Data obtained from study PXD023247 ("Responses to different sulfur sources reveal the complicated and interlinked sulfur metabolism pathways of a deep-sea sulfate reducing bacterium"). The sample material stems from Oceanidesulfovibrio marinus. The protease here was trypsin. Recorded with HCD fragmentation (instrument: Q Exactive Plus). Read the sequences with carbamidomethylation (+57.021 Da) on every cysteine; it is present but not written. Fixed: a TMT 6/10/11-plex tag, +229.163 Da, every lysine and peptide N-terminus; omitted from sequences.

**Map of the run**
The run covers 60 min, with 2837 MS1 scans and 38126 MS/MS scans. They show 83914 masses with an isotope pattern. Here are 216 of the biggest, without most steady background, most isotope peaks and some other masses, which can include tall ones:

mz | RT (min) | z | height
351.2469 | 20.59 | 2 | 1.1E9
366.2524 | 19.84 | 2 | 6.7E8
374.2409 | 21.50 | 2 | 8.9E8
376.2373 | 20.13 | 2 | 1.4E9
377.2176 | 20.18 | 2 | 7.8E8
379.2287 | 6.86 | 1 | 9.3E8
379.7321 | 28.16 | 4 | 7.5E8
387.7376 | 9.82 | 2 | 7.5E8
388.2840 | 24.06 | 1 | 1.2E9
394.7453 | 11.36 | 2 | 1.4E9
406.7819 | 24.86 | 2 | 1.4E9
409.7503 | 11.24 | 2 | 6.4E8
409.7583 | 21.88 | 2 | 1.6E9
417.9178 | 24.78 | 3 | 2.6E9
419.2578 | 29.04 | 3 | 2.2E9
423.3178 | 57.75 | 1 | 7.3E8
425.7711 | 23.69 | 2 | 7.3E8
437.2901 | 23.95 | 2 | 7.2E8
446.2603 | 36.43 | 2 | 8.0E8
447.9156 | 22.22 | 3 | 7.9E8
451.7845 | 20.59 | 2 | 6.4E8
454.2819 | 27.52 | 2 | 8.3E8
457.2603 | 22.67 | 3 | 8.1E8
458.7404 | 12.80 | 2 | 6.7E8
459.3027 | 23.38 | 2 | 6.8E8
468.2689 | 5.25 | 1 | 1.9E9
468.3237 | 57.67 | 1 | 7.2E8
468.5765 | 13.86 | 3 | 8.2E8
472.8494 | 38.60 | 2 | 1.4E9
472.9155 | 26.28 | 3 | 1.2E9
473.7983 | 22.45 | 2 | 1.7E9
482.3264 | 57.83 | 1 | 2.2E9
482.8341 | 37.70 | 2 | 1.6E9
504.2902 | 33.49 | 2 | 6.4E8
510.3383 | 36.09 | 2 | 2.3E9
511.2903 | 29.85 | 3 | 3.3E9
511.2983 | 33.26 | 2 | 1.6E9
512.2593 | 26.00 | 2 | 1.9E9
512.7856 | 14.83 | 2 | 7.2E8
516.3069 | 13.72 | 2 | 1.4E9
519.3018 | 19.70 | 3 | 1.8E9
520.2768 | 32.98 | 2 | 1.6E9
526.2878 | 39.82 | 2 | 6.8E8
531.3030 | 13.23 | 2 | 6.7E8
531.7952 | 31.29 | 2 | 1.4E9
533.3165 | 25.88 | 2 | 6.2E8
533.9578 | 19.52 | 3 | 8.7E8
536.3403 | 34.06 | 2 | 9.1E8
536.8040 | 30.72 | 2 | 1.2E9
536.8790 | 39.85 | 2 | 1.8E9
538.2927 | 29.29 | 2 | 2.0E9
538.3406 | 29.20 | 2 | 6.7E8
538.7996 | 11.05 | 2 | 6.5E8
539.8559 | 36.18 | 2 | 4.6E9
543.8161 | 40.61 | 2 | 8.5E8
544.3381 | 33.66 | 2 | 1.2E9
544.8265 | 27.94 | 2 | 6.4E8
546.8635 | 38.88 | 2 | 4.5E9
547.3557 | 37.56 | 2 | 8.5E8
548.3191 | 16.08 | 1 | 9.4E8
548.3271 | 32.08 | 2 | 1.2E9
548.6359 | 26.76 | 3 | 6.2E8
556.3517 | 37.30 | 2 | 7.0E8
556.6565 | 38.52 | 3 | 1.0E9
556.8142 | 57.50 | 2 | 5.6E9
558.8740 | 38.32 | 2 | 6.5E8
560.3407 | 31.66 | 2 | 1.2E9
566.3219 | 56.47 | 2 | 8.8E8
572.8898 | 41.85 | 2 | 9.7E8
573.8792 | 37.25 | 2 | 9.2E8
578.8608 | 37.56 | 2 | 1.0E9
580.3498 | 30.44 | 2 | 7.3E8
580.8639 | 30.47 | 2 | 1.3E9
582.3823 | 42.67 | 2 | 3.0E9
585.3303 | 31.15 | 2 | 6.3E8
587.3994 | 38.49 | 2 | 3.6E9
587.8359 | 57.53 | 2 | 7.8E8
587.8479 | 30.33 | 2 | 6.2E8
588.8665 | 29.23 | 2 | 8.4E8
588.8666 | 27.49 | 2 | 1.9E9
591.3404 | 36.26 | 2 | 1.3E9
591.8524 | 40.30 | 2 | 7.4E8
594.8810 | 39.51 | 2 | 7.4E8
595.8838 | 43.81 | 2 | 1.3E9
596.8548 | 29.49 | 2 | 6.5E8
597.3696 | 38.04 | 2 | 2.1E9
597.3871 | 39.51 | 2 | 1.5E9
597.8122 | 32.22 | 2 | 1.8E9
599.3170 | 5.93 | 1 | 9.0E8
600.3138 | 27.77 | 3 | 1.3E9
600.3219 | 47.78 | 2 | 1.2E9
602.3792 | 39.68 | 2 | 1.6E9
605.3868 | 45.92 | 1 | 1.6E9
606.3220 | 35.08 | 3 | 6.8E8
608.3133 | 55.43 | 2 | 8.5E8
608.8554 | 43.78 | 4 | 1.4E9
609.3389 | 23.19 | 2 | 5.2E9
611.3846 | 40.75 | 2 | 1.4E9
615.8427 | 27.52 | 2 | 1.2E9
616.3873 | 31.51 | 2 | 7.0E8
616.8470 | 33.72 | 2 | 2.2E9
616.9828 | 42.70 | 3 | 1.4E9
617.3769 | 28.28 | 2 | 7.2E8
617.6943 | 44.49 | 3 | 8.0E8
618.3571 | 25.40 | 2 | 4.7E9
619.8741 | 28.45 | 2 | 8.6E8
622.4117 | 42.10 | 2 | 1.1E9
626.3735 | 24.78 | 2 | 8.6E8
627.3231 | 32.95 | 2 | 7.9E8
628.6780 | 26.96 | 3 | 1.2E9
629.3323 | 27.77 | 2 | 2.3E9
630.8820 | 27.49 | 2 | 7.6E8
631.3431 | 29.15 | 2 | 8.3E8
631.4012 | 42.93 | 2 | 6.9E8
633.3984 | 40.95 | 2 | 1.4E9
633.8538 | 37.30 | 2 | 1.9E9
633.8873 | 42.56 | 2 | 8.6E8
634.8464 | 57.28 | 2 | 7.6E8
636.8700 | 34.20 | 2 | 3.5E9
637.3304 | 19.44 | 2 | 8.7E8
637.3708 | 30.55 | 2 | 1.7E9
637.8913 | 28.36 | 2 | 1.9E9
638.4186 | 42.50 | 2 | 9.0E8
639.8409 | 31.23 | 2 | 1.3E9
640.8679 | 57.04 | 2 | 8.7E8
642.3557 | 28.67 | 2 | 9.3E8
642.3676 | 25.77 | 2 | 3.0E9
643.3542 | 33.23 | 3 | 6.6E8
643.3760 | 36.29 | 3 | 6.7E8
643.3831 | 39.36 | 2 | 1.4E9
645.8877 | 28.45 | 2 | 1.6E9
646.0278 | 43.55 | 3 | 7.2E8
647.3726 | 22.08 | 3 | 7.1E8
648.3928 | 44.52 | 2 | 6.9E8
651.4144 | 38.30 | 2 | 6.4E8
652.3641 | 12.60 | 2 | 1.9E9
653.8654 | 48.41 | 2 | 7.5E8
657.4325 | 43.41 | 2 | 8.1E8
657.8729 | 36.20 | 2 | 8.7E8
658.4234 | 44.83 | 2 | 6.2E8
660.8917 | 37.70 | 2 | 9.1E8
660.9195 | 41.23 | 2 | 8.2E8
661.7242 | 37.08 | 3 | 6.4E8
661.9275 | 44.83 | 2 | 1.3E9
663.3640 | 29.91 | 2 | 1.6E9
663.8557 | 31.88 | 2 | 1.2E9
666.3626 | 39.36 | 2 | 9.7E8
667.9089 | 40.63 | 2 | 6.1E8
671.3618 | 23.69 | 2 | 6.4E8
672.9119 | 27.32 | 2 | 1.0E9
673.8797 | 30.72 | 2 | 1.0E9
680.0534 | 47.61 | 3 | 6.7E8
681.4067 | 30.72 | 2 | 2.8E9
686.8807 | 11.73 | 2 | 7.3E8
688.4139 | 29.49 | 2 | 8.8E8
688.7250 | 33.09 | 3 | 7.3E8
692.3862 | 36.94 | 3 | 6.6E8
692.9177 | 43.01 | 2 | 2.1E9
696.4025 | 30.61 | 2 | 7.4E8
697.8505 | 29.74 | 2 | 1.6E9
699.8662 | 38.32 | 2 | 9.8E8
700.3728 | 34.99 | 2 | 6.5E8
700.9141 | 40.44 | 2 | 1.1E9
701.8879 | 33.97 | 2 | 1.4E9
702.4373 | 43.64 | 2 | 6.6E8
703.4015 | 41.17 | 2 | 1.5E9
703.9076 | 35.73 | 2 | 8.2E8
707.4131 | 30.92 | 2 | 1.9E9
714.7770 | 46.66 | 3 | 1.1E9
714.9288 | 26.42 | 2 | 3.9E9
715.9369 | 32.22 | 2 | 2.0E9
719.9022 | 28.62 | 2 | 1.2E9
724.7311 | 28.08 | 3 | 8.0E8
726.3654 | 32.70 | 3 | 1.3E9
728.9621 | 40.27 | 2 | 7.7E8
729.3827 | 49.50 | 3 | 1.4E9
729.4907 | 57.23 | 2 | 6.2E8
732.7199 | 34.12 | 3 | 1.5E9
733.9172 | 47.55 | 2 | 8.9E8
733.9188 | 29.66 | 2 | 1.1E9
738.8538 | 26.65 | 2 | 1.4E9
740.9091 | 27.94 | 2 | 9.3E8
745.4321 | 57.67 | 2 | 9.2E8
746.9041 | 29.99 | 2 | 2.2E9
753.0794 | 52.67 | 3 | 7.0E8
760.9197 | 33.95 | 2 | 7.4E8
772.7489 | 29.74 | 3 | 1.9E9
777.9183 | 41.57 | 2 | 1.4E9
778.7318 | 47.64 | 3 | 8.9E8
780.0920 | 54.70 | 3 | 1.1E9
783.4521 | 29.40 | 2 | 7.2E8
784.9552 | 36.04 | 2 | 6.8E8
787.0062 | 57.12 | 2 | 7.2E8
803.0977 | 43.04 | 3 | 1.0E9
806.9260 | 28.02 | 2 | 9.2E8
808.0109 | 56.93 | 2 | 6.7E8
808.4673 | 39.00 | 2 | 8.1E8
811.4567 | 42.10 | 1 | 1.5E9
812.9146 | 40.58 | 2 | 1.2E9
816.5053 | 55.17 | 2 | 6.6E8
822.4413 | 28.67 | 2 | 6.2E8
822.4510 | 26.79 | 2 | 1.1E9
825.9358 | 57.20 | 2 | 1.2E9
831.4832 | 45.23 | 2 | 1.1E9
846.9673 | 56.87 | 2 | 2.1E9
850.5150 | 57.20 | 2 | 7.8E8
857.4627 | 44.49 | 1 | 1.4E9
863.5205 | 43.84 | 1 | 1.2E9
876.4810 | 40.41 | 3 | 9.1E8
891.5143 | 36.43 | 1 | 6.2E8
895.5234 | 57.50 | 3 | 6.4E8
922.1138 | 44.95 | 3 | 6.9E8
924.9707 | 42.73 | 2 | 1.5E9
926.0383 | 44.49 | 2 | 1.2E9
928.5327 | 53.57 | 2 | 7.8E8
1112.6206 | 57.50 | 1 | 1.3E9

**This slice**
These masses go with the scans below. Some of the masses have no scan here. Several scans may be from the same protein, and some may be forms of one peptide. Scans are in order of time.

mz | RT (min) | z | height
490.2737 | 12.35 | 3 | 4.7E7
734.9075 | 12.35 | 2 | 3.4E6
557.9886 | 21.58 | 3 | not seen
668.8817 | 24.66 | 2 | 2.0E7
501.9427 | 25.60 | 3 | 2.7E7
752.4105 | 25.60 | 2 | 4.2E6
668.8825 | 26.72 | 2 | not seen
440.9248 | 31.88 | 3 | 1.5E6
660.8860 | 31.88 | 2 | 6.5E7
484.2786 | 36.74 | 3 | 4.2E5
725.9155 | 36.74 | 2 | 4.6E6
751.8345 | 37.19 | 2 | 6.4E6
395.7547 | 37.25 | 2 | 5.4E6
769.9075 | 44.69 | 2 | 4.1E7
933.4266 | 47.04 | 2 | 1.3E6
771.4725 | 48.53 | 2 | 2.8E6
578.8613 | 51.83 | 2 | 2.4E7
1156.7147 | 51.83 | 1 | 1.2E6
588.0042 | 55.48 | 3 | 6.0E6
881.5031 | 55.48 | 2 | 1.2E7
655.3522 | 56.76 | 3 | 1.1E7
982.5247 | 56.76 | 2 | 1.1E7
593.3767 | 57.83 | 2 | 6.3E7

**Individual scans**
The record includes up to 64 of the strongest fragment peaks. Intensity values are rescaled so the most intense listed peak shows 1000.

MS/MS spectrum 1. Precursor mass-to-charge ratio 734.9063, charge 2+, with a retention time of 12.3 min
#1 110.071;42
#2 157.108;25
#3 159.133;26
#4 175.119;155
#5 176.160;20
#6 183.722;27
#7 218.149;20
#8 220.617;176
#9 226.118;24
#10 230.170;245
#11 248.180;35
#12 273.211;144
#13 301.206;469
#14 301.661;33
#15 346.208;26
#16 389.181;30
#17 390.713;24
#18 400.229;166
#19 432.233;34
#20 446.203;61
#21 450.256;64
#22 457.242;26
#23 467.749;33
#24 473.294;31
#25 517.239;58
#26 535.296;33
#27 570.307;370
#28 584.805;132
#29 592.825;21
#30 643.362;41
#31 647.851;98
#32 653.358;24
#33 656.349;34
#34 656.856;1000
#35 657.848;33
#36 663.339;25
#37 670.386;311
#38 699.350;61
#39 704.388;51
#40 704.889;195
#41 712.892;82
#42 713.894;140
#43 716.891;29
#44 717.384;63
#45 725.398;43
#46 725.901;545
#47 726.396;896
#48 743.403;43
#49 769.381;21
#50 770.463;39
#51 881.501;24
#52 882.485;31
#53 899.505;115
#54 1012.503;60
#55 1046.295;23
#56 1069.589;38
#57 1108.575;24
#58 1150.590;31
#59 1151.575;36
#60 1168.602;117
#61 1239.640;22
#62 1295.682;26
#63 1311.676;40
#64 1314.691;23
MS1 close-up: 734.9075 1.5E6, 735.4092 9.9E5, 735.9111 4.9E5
Explained peaks: 726.40 p-NH3^2+, 725.90 p-H2O^2+, 301.21 b1, 570.31 b4, 230.17 whole tag, 400.23 y3, 175.12 y1, 273.21 a1, 584.81 y10^2+, 1168.60 y10, 899.51 y7, 647.85 b10^2+, 450.26 y7^2+, 699.35 b5, 770.46 y6, 1069.59 b8, 1151.58 y10-NH3, 535.30 b8^2+, 882.49 y7-NH3, 1150.59 y10-H2O, 157.11 y1-H2O, 881.50 y7-H2O, 226.12 internal PQ
Putative peptide: APGDETIRPQR
Estimated probability: 90%
Alternatives: none
Protein: Holliday junction branch migration complex subunit RuvB (ruvB, A0A6P1ZI36)

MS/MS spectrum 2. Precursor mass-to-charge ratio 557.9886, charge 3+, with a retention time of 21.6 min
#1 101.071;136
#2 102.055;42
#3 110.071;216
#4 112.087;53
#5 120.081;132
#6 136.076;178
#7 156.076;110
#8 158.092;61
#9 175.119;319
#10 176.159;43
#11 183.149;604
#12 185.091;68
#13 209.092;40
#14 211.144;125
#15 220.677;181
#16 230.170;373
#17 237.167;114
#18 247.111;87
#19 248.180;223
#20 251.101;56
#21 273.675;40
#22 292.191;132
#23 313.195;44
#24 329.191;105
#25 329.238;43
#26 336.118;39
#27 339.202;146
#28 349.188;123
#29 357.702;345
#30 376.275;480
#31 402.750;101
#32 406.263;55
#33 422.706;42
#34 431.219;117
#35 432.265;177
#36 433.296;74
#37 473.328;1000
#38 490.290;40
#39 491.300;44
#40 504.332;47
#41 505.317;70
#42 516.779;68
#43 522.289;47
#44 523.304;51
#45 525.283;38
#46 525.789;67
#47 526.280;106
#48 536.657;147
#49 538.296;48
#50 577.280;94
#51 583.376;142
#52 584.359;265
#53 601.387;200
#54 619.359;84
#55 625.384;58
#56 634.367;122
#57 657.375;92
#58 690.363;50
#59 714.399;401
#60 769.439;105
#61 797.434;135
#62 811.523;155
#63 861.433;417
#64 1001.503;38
Explained peaks: 473.33 y2, 376.28 y1, 861.43 b6, 714.40 b5, 230.17 whole tag, 584.36 y3-NH3, 601.39 y3, 432.27 b2, 811.52 y5, 536.66 p-CH4SO^3+, 339.20 internal PIQ, 583.38 y3-H2O, 101.07 immonium Q, 797.43 b6-CH4SO, 237.17 y2^2+, 657.38 b4, 406.26 y5^2+
Putative peptide: TTPQGM[Oxidation]PIQPK
Estimated probability: 99%
Alternatives: none
Protein: tRNA (N6-threonylcarbamoyladenosine(37)-N6)-methyltransferase TrmO (tsaA, A0A6P1ZCM4)

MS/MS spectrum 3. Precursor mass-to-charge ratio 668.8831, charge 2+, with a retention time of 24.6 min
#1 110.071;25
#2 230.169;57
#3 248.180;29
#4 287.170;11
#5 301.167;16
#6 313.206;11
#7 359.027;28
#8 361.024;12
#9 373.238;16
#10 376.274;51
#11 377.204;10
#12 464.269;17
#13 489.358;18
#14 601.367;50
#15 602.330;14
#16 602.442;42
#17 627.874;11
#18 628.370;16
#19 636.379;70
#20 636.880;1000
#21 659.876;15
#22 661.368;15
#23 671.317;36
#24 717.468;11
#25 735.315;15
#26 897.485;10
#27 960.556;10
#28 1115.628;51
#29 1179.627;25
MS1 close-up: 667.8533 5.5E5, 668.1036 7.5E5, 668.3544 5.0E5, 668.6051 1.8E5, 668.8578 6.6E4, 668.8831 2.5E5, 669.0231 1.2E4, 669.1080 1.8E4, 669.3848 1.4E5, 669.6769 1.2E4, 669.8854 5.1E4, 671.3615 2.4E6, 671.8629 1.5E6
Explained peaks: 636.88 p-CH4SO^2+, 230.17 whole tag, 376.27 y1, 602.44 y3, 671.32 b4-CH4SO, 489.36 y2, 735.32 b4, 659.88 p-H2O^2+, 717.47 y4, 897.49 b6-CH4SO, 377.20 b1, 960.56 y6
Putative peptide: M[Oxidation]NEDIIK
Estimated probability: 90%
Alternatives: none
Protein: CsbD family protein (DQK91_05600, A0A6P1ZHT1)

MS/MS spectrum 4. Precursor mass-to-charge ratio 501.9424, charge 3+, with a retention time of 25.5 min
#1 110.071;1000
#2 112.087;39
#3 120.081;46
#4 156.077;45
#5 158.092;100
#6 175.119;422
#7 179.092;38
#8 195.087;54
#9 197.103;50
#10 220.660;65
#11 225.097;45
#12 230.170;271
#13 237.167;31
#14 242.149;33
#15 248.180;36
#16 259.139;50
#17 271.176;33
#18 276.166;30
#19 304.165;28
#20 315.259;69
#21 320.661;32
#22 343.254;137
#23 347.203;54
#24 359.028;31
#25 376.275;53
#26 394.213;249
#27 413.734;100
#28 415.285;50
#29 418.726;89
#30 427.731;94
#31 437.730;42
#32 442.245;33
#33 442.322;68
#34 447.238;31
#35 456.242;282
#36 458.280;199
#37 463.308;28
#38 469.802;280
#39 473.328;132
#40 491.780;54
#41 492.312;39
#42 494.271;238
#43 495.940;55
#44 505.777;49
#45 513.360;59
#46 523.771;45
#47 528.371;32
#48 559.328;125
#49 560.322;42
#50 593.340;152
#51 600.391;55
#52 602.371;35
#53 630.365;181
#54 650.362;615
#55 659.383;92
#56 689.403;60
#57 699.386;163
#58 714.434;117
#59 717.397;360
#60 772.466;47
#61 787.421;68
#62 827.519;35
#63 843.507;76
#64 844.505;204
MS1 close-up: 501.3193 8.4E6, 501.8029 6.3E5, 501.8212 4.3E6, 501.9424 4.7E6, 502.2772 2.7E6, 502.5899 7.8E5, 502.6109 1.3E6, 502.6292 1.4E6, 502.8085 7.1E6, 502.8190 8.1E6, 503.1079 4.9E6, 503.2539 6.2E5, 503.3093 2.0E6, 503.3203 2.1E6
Explained peaks: 110.07 immonium H, 650.36 y6, 175.12 y1, 717.40 b5, 456.24 b7^2+, 230.17 whole tag, 394.21 y7^2+, 494.27 y4, 458.28 b2, 630.37 b4, 699.39 b5-H2O, 593.34 y5, 343.25 b1, 559.33 b3, 158.09 y1-NH3, 427.73 b6^2+, 418.73 b6-H2O^2+, 315.26 a1, 787.42 y7, 689.40 a5, 495.94 p-H2O^3+, 195.09 internal HG, 347.20 y3, 259.14 y2-NH3, 197.10 internal SH-CO, 505.78 b8^2+, 120.08 immonium F, 225.10 internal SH, 523.77 y10^2+, 437.73 y8^2+, 112.09 immonium R-NH3, 602.37 a4, 447.24 b7-H2O^2+, 276.17 y2, 304.17 internal GVF
Putative peptide: LDTASHGVFATR
Estimated probability: 99%
Alternatives: none
Protein: tRNA (N6-threonylcarbamoyladenosine(37)-N6)-methyltransferase TrmO (tsaA, A0A6P1ZCM4)

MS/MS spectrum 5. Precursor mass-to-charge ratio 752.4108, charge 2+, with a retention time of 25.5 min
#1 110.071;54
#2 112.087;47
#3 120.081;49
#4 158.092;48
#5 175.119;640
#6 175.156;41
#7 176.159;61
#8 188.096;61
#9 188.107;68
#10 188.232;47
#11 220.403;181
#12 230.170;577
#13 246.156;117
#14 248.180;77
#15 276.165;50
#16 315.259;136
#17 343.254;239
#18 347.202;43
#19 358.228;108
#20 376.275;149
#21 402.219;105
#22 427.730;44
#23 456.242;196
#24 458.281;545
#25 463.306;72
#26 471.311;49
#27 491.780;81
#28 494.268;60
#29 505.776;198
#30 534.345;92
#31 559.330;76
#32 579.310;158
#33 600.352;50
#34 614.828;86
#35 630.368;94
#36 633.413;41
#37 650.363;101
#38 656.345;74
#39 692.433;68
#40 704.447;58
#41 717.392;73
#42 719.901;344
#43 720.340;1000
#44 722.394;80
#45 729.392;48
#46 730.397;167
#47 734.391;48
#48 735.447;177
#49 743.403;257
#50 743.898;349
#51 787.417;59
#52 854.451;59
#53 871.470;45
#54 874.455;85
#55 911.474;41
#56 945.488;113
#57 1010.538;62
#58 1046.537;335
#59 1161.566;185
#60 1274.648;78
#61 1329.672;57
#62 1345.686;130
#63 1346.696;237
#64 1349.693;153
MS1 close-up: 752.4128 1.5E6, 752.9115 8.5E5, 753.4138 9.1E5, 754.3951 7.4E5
The same neutral mass as scan 4, in a different charge state and at about the same time. Recurring here: scan 4's b7^2+, b8^2+, y1, y2, y3, y4, y6 and y7.
Explained peaks: 175.12 y1, 230.17 whole tag, 458.28 b2, 743.90 p-NH3^2+, 1046.54 y10, 743.40 p-H2O^2+, 343.25 b1, 505.78 b8^2+, 456.24 b7^2+, 1161.57 y11, 579.31 b9^2+, 315.26 a1, 945.49 y9, 650.36 y6, 630.37 b4, 614.83 b10^2+, 874.46 y8, 559.33 b3, 656.35 b11-H2O^2+, 717.39 b5, 1010.54 b8, 494.27 y4, 854.45 b6, 787.42 y7, 110.07 immonium H, 276.17 y2, 120.08 immonium F, 158.09 y1-NH3, 112.09 immonium R-NH3, 427.73 b6^2+, 347.20 y3, 911.47 b7
Putative peptide: LDTASHGVFATR
Estimated probability: 99%
Alternatives: none
Protein: tRNA (N6-threonylcarbamoyladenosine(37)-N6)-methyltransferase TrmO (tsaA, A0A6P1ZCM4)

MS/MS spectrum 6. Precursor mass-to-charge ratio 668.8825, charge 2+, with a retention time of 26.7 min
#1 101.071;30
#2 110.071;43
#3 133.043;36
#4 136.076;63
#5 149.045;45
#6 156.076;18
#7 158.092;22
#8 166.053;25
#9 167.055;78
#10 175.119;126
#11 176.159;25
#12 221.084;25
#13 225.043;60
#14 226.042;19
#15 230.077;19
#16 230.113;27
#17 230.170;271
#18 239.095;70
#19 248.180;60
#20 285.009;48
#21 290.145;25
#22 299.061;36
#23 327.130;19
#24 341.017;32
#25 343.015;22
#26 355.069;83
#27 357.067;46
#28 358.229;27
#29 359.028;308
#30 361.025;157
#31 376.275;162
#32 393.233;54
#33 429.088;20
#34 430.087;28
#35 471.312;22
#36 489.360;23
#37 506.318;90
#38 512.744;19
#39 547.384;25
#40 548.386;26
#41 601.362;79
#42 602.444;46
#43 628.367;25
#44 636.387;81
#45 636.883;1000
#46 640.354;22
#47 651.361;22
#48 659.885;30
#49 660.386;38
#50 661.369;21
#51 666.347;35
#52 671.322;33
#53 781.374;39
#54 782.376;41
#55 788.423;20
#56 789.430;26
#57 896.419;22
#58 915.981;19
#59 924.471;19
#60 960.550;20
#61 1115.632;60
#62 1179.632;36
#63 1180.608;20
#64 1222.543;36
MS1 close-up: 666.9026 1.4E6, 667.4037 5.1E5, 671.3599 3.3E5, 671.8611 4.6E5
Same precursor as scan 3, but 2 min later. Recurring here: that scan's y1, y2, y3 and y6.
Explained peaks: 636.88 p-CH4SO^2+, 230.17 whole tag, 376.28 y1, 602.44 y3, 660.39 p-H2O^2+ iso1, 671.32 b4-CH4SO, 659.89 p-H2O^2+, 489.36 y2, 960.55 y6
Putative peptide: M[Oxidation]NEDIIK
Estimated probability: 90%
Alternatives: none
Protein: CsbD family protein (DQK91_05600, A0A6P1ZHT1)

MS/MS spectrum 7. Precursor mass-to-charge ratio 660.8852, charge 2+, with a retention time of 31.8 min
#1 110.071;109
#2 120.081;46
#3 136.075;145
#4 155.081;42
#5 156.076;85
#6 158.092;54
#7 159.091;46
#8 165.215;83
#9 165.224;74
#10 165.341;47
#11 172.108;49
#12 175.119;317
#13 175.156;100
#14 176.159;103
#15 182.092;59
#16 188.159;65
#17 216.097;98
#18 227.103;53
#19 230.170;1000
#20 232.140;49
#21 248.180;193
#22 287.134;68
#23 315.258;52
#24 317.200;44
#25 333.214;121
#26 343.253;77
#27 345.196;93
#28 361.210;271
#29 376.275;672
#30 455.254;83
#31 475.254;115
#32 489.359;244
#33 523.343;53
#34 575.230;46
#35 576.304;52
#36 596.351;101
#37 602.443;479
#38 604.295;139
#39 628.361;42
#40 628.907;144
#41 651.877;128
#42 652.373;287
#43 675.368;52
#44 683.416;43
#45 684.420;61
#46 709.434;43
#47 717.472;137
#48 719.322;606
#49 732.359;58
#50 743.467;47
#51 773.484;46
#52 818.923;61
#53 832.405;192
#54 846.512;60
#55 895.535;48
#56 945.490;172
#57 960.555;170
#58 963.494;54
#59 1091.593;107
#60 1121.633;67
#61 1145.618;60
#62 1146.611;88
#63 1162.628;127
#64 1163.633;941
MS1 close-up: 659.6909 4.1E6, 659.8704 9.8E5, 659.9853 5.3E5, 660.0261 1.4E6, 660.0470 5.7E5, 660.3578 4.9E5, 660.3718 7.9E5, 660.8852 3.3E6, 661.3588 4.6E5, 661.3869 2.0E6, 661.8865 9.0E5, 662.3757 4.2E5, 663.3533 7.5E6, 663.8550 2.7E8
Against scan 6, the neutral mass is about 15.99 Da lighter. Recurring here: that scan's y1, y2, y3 and y6.
Explained peaks: 230.17 whole tag, 376.28 y1, 719.32 b4, 602.44 y3, 652.37 p-NH3^2+, 361.21 b1, 489.36 y2, 832.41 b5, 945.49 b6, 960.56 y6, 604.30 b3, 717.47 y4, 651.88 p-H2O^2+, 333.21 a1, 475.25 b2, 846.51 y5, 576.30 a3
Putative peptide: MNEDIIK
Estimated probability: 99%
Alternatives: none
Protein: CsbD family protein (DQK91_05600, A0A6P1ZHT1)

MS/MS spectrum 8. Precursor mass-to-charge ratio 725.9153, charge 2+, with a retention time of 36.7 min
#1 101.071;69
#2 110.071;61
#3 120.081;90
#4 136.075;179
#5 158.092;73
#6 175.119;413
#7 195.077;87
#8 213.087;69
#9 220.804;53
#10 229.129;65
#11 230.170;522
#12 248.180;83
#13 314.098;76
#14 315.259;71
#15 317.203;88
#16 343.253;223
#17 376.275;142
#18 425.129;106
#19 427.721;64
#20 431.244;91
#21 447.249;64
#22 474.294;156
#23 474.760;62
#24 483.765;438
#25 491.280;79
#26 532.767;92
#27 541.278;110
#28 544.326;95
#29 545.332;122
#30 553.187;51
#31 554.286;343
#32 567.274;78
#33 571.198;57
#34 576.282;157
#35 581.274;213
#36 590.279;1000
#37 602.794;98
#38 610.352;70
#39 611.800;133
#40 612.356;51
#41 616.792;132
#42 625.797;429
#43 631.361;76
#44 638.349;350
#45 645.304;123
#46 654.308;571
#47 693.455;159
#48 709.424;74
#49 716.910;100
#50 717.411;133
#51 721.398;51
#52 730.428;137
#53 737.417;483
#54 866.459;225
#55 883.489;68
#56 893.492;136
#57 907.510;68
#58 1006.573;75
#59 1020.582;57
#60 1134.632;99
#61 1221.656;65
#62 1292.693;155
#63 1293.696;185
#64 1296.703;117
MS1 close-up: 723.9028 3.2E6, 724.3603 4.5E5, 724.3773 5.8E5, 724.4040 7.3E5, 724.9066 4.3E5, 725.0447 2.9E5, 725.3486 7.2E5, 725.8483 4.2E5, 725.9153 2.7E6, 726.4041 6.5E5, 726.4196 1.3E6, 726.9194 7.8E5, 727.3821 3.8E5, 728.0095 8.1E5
Explained peaks: 230.17 whole tag, 175.12 y1, 136.08 immonium Y, 730.43 b5, 893.49 b6, 717.41 p-H2O^2+ iso1, 716.91 p-H2O^2+, 1134.63 b8, 544.33 b3, 431.24 b2, 317.20 b1, 631.36 b4, 1006.57 b7, 158.09 y1-NH3, 101.07 immonium Q, 229.13 y2-NH3, 1020.58 y9, 721.40 y6
Putative peptide: SNLSVYLQAAR
Estimated probability: 99%
Alternatives: none
Protein: Holliday junction branch migration complex subunit RuvB (ruvB, A0A6P1ZI36)

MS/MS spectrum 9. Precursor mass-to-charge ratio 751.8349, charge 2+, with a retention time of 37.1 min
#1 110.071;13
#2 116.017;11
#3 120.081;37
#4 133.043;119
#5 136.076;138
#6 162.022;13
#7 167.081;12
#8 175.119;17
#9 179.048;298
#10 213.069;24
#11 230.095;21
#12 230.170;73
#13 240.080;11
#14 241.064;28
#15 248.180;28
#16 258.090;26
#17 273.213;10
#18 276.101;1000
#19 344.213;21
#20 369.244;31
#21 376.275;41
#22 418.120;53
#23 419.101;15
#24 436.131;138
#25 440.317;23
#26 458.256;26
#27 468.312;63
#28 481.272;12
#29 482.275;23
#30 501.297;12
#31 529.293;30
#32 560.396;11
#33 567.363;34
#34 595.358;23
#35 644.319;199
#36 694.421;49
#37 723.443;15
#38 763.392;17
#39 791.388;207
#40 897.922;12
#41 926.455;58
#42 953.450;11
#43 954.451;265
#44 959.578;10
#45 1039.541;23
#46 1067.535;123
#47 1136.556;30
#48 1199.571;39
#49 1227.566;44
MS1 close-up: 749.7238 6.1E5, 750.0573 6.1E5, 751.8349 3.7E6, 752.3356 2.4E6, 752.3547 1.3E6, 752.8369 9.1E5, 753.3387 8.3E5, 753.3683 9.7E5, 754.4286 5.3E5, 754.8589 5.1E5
Explained peaks: 276.10 y2, 179.05 y1, 954.45 b6, 791.39 b5, 644.32 b4, 136.08 immonium Y, 436.13 y3, 1067.54 b7, 133.04 immonium C(cam), 230.17 whole tag, 926.46 a6, 418.12 y3-H2O, 1227.57 b8, 1199.57 a8, 120.08 immonium F, 529.29 b3, 258.09 y2-H2O, 458.26 b2, 1039.54 a7, 344.21 b1, 763.39 a5, 501.30 a3
Putative peptide: NNADFYICPC
Estimated probability: 99%
Alternatives: none
Protein: Uncharacterized protein (DQK91_12080, A0A6P1ZIC1)

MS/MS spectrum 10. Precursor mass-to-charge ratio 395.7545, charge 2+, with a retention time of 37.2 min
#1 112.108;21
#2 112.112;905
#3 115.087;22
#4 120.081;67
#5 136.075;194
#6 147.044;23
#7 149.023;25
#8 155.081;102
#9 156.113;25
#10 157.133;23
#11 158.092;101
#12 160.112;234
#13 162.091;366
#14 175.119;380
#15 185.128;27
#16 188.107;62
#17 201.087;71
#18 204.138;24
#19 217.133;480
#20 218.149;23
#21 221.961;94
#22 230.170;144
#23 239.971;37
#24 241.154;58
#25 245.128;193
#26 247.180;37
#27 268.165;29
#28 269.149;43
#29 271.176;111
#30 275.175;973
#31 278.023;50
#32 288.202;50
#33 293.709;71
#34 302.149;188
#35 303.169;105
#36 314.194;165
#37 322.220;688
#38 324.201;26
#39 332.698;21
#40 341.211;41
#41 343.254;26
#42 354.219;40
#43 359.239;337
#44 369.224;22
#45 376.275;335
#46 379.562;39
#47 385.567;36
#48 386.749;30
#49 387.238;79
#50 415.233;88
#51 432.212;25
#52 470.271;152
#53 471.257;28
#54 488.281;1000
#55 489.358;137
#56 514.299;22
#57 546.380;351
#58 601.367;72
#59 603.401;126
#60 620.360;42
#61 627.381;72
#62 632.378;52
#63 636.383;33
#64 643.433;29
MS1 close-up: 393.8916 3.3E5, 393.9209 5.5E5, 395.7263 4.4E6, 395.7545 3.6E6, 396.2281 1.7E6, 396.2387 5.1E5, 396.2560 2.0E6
Explained peaks: nothing assigned
Putative peptide: unknown

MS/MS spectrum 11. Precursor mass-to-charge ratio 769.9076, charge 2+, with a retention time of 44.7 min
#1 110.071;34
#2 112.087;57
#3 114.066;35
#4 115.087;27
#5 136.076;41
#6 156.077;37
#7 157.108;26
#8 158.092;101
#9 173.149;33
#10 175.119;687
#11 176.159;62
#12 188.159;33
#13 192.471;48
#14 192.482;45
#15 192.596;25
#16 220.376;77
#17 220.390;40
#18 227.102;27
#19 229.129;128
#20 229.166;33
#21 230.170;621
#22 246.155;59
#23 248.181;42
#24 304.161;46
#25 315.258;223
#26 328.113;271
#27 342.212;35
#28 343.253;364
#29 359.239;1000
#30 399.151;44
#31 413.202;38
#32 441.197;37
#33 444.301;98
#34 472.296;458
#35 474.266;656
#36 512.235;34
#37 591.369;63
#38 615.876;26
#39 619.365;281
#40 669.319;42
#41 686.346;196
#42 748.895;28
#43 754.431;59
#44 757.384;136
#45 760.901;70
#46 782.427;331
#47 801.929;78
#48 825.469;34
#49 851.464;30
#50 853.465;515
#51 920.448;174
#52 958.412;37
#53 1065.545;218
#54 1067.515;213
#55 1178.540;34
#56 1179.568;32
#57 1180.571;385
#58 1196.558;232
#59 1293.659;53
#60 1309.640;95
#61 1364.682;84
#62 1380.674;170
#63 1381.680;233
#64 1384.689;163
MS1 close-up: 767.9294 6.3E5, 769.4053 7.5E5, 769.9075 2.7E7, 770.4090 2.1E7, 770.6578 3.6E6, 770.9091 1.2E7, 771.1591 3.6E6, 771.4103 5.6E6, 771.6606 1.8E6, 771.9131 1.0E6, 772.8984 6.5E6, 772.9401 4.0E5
Explained peaks: 359.24 y3, 175.12 y1, 474.27 y4, 230.17 whole tag, 853.47 b5, 472.30 b2, 1180.57 b8, 343.25 b1, 782.43 b4, 619.37 b3, 328.11 internal PDD, 1196.56 y10, 315.26 a1, 1065.55 b7, 1067.52 y9, 686.35 y6, 920.45 y8, 757.38 y7, 229.13 y2-NH3, 158.09 y1-NH3, 444.30 a2, 1364.68 b10, 760.90 p-H2O^2+, 591.37 a3, 246.16 y2, 754.43 a4, 112.09 immonium R-NH3, 1293.66 b9, 399.15 internal APDD, 669.32 y6-NH3, 136.08 immonium Y, 441.20 internal PDDL, 342.21 y3-NH3, 1178.54 y10-H2O, 512.24 internal PDDLA, 825.47 a5, 157.11 y1-H2O
Putative peptide: LEFYAPDDLAR
Estimated probability: 99%
Alternatives: none
Protein: Holliday junction branch migration complex subunit RuvB (ruvB, A0A6P1ZI36)

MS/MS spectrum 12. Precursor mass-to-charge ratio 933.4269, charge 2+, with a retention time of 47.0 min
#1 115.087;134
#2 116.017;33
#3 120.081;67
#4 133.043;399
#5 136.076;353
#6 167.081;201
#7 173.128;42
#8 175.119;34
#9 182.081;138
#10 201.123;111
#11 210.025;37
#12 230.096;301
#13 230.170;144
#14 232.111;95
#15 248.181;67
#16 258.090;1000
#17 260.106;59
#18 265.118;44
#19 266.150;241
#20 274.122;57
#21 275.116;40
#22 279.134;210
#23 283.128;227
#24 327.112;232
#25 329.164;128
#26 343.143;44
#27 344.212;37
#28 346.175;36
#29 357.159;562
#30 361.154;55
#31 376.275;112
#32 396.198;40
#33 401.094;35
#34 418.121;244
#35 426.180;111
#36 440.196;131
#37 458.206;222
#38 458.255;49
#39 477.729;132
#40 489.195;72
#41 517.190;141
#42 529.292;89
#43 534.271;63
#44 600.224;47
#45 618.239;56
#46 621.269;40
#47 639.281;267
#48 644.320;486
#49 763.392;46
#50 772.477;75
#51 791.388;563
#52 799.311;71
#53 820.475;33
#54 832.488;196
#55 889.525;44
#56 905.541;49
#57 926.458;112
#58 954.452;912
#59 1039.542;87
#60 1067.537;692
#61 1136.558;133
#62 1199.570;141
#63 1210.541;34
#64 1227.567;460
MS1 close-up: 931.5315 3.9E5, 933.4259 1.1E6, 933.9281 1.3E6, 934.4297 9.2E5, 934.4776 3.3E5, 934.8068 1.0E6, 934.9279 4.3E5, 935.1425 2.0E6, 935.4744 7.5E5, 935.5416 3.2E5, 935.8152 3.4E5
Against scan 9, this peptide measures about 363.18 Da heavier. The peaks in common include that scan's b1, b2, b3, b4, b5, b6, b7 and b8. Moved by the same mass: that scan's y2 to 639.28 (y5 here), y3 to 799.31 (y6 here).
Explained peaks: 258.09 internal CP, 954.45 b6, 1067.54 b7, 791.39 b5, 357.16 internal PCV, 644.32 b4, 1227.57 b8, 133.04 immonium C(cam), 136.08 immonium Y, 230.10 internal CP-CO, 639.28 y5, 418.12 internal CPC, 283.13 y2, 458.21 internal PCVT, 230.17 whole tag, 517.19 internal CPCV, 1199.57 a8, 182.08 y1, 926.46 a6, 201.12 internal VT, 232.11 internal CV-CO, 529.29 b3, 1039.54 a7, 799.31 y6, 120.08 immonium F, 260.11 internal CV, 274.12 internal IC, 361.15 internal CVT, 458.26 b2, 763.39 a5, 343.14 internal CVT-H2O, 265.12 y2-H2O, 173.13 internal VT-CO, 621.27 y5-H2O, 344.21 b1, 1210.54 b8-NH3
Putative peptide: NNADFYICPCVTY
Estimated probability: 99%
Alternatives: none
Protein: Uncharacterized protein (DQK91_12080, A0A6P1ZIC1)

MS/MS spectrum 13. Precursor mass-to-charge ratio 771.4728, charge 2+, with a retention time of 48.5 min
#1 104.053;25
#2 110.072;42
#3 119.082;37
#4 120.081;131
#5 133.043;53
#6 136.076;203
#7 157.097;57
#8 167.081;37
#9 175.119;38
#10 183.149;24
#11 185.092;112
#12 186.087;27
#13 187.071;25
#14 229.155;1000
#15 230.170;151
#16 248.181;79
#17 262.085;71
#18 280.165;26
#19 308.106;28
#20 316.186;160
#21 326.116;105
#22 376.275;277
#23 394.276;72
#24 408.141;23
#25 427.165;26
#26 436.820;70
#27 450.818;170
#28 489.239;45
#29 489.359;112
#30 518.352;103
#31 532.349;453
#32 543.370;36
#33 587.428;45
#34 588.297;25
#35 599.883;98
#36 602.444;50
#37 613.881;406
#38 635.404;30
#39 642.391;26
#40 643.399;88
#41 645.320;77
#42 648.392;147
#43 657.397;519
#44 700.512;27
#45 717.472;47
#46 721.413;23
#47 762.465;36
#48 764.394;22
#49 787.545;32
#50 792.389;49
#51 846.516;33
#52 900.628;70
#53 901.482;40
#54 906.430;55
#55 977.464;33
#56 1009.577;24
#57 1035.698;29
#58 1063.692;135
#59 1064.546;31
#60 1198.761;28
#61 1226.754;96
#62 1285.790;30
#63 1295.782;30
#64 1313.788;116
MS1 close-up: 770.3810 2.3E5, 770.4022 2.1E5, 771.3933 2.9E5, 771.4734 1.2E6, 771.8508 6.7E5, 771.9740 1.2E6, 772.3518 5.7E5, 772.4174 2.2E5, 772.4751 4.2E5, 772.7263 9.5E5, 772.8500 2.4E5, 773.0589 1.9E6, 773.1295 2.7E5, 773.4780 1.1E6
Explained peaks: 229.16 y2, 657.40 b7^2+, 532.35 b5^2+, 613.88 b6^2+, 136.08 immonium Y, 450.82 b4^2+, 316.19 y3, 230.17 whole tag, 648.39 b7-H2O^2+, 1063.69 b5, 1313.79 b7, 185.09 internal SP, 1226.75 b6, 900.63 b4, 157.10 internal SP-CO, 587.43 b1, 167.08 internal SP-H2O, 762.47 p-H2O^2+, 787.55 b3, 1295.78 b7-H2O, 1285.79 a7, 1035.70 a5, 1198.76 a6, 700.51 b2
Putative peptide: KLSLYYSPL
Estimated probability: 99%
Alternatives: none
Protein: Uncharacterized protein (DQK91_12080, A0A6P1ZIC1)

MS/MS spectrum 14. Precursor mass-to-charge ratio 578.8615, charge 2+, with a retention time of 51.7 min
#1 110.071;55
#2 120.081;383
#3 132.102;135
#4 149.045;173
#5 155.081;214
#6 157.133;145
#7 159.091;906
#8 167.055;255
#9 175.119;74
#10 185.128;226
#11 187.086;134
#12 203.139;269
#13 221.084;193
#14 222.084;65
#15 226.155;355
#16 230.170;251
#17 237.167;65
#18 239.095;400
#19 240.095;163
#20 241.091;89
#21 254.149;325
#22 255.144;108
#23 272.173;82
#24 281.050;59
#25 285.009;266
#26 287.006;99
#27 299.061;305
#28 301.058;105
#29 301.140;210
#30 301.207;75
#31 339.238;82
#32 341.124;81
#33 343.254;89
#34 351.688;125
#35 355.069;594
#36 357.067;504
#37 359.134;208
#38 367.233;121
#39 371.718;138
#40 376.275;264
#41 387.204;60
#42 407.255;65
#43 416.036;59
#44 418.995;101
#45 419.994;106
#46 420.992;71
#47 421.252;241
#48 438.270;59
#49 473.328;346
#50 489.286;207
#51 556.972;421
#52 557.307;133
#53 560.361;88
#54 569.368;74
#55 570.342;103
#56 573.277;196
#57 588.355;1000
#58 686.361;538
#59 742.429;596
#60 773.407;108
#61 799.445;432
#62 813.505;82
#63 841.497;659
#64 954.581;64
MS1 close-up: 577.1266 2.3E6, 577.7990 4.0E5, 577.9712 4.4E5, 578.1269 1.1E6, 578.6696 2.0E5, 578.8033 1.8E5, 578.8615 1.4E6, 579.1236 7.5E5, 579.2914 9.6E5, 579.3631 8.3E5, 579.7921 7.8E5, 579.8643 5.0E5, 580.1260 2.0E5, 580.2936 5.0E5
Explained peaks: 588.36 b4, 841.50 b7, 742.43 b6, 254.15 internal VPG, 203.14 y2, 230.17 whole tag, 185.13 y2-H2O, 489.29 b3, 132.10 y1, 367.23 internal PGVL, 570.34 p-NH3^2+, 560.36 a4, 813.51 a7, 301.21 b1, 569.37 y6, 954.58 b8, 438.27 internal PGVLA
Putative peptide: ASTVPGVLAL
Estimated probability: 99%
Alternatives: none
Protein: DUF493 domain-containing protein (DQK91_13980, A0A6P1ZH77)

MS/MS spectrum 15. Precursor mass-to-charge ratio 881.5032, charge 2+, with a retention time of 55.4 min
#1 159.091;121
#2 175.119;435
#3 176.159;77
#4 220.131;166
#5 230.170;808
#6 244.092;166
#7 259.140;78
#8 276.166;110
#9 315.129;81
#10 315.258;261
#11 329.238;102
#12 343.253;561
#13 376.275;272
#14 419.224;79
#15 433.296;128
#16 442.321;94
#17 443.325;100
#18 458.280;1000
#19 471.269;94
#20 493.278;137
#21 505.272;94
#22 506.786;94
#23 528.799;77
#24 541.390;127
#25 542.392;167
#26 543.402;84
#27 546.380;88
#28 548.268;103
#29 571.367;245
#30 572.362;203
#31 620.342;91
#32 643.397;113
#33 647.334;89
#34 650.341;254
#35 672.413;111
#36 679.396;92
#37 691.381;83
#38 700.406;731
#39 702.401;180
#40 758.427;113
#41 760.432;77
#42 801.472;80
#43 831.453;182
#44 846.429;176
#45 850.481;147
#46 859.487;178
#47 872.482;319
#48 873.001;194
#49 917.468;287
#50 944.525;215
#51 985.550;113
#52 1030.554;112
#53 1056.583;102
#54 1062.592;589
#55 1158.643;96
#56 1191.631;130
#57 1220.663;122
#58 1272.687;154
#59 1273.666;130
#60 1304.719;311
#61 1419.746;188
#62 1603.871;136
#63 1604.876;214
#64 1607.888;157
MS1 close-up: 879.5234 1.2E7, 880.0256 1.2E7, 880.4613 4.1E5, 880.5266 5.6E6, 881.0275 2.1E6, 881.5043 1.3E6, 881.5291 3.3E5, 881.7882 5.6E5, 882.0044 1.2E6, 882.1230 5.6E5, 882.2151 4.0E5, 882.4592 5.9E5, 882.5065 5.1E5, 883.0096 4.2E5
Explained peaks: 458.28 b2, 230.17 whole tag, 700.41 b4, 1062.59 y10, 343.25 b1, 175.12 y1, 1304.72 y12, 315.26 a1, 571.37 b3, 944.53 b6, 1419.75 y13, 1191.63 y11, 672.41 a4, 276.17 y2, 505.27 y5, 259.14 y2-NH3
Putative peptide: IDLEPFTLVGATTR
Estimated probability: 99%
Alternatives: none
Protein: Holliday junction branch migration complex subunit RuvB (ruvB, A0A6P1ZI36)

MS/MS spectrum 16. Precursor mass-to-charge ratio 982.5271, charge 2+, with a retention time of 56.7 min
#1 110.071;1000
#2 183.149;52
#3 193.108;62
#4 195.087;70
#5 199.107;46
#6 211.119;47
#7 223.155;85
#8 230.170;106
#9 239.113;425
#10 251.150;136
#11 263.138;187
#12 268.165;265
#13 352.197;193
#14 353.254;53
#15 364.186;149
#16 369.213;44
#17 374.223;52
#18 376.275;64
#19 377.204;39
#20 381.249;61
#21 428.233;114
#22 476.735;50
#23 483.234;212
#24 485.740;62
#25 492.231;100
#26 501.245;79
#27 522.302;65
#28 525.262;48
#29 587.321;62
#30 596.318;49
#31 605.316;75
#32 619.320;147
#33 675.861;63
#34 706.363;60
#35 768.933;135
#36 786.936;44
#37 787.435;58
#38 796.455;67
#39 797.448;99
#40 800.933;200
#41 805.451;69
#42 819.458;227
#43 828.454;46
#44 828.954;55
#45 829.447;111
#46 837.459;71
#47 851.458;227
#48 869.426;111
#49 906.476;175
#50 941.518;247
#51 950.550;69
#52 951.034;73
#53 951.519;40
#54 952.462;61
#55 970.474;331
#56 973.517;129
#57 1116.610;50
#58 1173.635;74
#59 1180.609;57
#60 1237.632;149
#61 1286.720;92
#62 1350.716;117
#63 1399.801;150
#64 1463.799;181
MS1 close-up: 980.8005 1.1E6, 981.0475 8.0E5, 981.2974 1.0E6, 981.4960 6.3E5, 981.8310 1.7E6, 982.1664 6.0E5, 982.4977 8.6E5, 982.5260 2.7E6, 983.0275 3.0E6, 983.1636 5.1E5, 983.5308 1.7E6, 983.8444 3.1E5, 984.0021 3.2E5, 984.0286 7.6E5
Explained peaks: 110.07 immonium H, 239.11 internal HT, 970.47 b6, 268.17 internal PIG, 851.46 b13^2+, 483.23 y4-H2O, 800.93 b12^2+, 352.20 internal LHT, 263.14 y2, 1463.80 b11, 906.48 b6-CH4SO, 1399.80 b11-CH4SO, 1237.63 b9, 364.19 y3, 251.15 internal LH, 973.52 p-H2O^2+, 1350.72 b10, 428.23 b2-CH4SO, 869.43 b5, 230.17 whole tag, 492.23 b2, 1286.72 b10-CH4SO, 223.16 internal LH-CO, 501.25 y4, 605.32 b3, 1173.64 b9-CH4SO, 381.25 internal PIGI, 952.46 b6-H2O, 706.36 b4, 1180.61 b8, 1116.61 b8-CH4SO, 596.32 y5-H2O, 211.12 internal HT-CO, 199.11 internal TP, 369.21 internal TPIG, 377.20 b1
Putative peptide: M[Oxidation]DITYTPIGILHTPF
Estimated probability: 99%
Alternatives: none
Protein: tRNA (N6-threonylcarbamoyladenosine(37)-N6)-methyltransferase TrmO (tsaA, A0A6P1ZCM4)

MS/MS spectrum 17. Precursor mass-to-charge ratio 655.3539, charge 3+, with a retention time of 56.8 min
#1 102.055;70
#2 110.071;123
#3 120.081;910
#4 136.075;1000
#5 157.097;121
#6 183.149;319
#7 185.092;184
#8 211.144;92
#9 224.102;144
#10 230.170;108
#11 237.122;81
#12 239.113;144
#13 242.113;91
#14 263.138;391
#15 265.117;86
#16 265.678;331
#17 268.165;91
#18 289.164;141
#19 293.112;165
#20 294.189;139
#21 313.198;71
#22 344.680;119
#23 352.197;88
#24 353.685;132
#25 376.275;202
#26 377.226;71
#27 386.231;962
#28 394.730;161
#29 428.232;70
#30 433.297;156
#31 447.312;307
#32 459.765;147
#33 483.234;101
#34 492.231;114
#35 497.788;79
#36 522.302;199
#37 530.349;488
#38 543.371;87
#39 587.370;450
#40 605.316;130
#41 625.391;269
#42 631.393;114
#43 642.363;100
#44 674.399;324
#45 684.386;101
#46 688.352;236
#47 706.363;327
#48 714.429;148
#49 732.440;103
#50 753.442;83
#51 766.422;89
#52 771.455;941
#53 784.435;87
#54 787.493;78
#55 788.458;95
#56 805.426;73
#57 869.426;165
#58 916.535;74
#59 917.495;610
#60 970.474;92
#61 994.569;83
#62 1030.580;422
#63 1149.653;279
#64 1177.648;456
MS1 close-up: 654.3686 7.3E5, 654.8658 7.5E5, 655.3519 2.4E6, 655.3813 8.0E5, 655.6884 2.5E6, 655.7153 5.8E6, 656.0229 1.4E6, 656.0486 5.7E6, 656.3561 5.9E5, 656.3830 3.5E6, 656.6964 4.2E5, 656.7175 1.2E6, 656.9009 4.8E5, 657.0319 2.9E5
The same neutral mass as scan 16, at another charge and at about the same time. The peaks in common include scan 16's b2, b3, b4, b5, b6 and y2.
Explained peaks: 136.08 immonium Y, 120.08 immonium F, 263.14 y2, 706.36 b4, 688.35 b4-H2O, 869.43 b5, 605.32 b3, 110.07 immonium H, 492.23 b2, 631.39 internal PIGILH, 230.17 whole tag, 483.23 y4-H2O, 642.36 b4-CH4SO, 970.47 b6, 268.17 internal PIG, 766.42 y7-H2O, 352.20 internal LHT, 784.44 y7, 994.57 y9, 497.79 y9^2+, 805.43 b5-CH4SO, 428.23 b2-CH4SO
Putative peptide: M[Oxidation]DITYTPIGILHTPF
Estimated probability: 99%
Alternatives: none
Protein: tRNA (N6-threonylcarbamoyladenosine(37)-N6)-methyltransferase TrmO (tsaA, A0A6P1ZCM4)

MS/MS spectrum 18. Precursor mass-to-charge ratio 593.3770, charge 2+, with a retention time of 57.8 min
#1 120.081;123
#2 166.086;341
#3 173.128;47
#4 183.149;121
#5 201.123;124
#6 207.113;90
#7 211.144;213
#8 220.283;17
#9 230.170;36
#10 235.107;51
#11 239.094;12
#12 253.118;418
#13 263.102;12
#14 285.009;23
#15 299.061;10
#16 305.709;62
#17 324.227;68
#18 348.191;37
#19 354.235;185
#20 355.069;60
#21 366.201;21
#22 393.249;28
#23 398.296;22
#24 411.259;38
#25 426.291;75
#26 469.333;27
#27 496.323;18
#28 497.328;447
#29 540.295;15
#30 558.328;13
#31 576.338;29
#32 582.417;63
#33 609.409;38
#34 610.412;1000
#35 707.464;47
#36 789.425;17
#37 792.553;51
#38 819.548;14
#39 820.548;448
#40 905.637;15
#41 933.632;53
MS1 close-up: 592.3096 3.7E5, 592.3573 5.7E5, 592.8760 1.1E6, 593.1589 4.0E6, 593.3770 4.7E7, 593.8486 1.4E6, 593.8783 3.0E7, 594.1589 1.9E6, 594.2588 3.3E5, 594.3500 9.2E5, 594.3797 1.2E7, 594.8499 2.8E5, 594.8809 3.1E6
Explained peaks: 610.41 b4, 820.55 b6, 497.33 b3, 253.12 y2, 166.09 y1, 211.14 internal IP, 201.12 internal LS, 120.08 immonium F, 183.15 internal IP-CO, 426.29 b2, 324.23 internal IPL, 582.42 a4, 933.63 b7, 792.55 a6, 235.11 y2-H2O, 173.13 internal LS-CO, 707.46 b5, 411.26 internal PLLS, 348.19 y3-H2O, 230.17 whole tag, 576.34 y5, 469.33 a3, 398.30 a2, 366.20 y3, 905.64 a7, 558.33 y5-H2O
Putative peptide: PVAIPLLSF
Estimated probability: 99%
Alternatives: none
Protein: Uncharacterized protein (DQK91_12080, A0A6P1ZIC1)

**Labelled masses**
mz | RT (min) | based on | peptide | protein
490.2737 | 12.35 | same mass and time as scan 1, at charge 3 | APGDETIRPQR | ruvB
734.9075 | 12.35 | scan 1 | APGDETIRPQR | ruvB
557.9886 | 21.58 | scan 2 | TTPQGM[Oxidation]PIQPK | tsaA
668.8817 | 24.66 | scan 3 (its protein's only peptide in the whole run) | M[Oxidation]NEDIIK | CsbD family protein (A0A6P1ZHT1) (rests on one peptide)
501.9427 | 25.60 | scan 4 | LDTASHGVFATR | tsaA
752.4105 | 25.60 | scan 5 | LDTASHGVFATR | tsaA
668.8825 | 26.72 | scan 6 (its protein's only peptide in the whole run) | M[Oxidation]NEDIIK | CsbD family protein (A0A6P1ZHT1) (rests on one peptide)
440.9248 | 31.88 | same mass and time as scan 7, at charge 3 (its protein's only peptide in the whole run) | MNEDIIK | CsbD family protein (A0A6P1ZHT1) (rests on one peptide)
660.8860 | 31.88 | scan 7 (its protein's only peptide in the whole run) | MNEDIIK | CsbD family protein (A0A6P1ZHT1) (rests on one peptide)
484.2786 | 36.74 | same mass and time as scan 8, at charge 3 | SNLSVYLQAAR | ruvB
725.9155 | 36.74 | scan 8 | SNLSVYLQAAR | ruvB
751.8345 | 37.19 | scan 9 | NNADFYICPC | Uncharacterized protein (A0A6P1ZIC1)
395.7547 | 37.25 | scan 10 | unknown | -
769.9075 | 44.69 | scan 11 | LEFYAPDDLAR | ruvB
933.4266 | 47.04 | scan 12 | NNADFYICPCVTY | Uncharacterized protein (A0A6P1ZIC1)
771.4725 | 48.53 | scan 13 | KLSLYYSPL | Uncharacterized protein (A0A6P1ZIC1)
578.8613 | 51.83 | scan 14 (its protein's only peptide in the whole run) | ASTVPGVLAL | DUF493 domain-containing protein (A0A6P1ZH77) (rests on one peptide)
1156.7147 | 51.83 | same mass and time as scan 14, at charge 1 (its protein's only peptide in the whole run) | ASTVPGVLAL | DUF493 domain-containing protein (A0A6P1ZH77) (rests on one peptide)
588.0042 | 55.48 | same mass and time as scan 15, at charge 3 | IDLEPFTLVGATTR | ruvB
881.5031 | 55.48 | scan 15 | IDLEPFTLVGATTR | ruvB
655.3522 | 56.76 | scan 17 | M[Oxidation]DITYTPIGILHTPF | tsaA
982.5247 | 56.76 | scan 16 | M[Oxidation]DITYTPIGILHTPF | tsaA
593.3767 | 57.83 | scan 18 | PVAIPLLSF | Uncharacterized protein (A0A6P1ZIC1)

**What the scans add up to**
- Scans 1, 8, 11 and 15: 4 peptides of Holliday junction branch migration complex subunit RuvB (ruvB, A0A6P1ZI36). These scans cover residues 5-15, 27-37, 138-151 and 169-179 of its 319 residues.
- Scans 2, 4, 5, 16 and 17: 3 peptides of tRNA (N6-threonylcarbamoyladenosine(37)-N6)-methyltransferase TrmO (tsaA, A0A6P1ZCM4). These scans cover residues 1-26 and 74-85 of its 173 residues.
- Scans 9, 12, 13 and 18: 4 peptides of Uncharacterized protein (DQK91_12080, A0A6P1ZIC1). These scans cover residues 62-74, 152-160 and 192-200 of its 200 residues.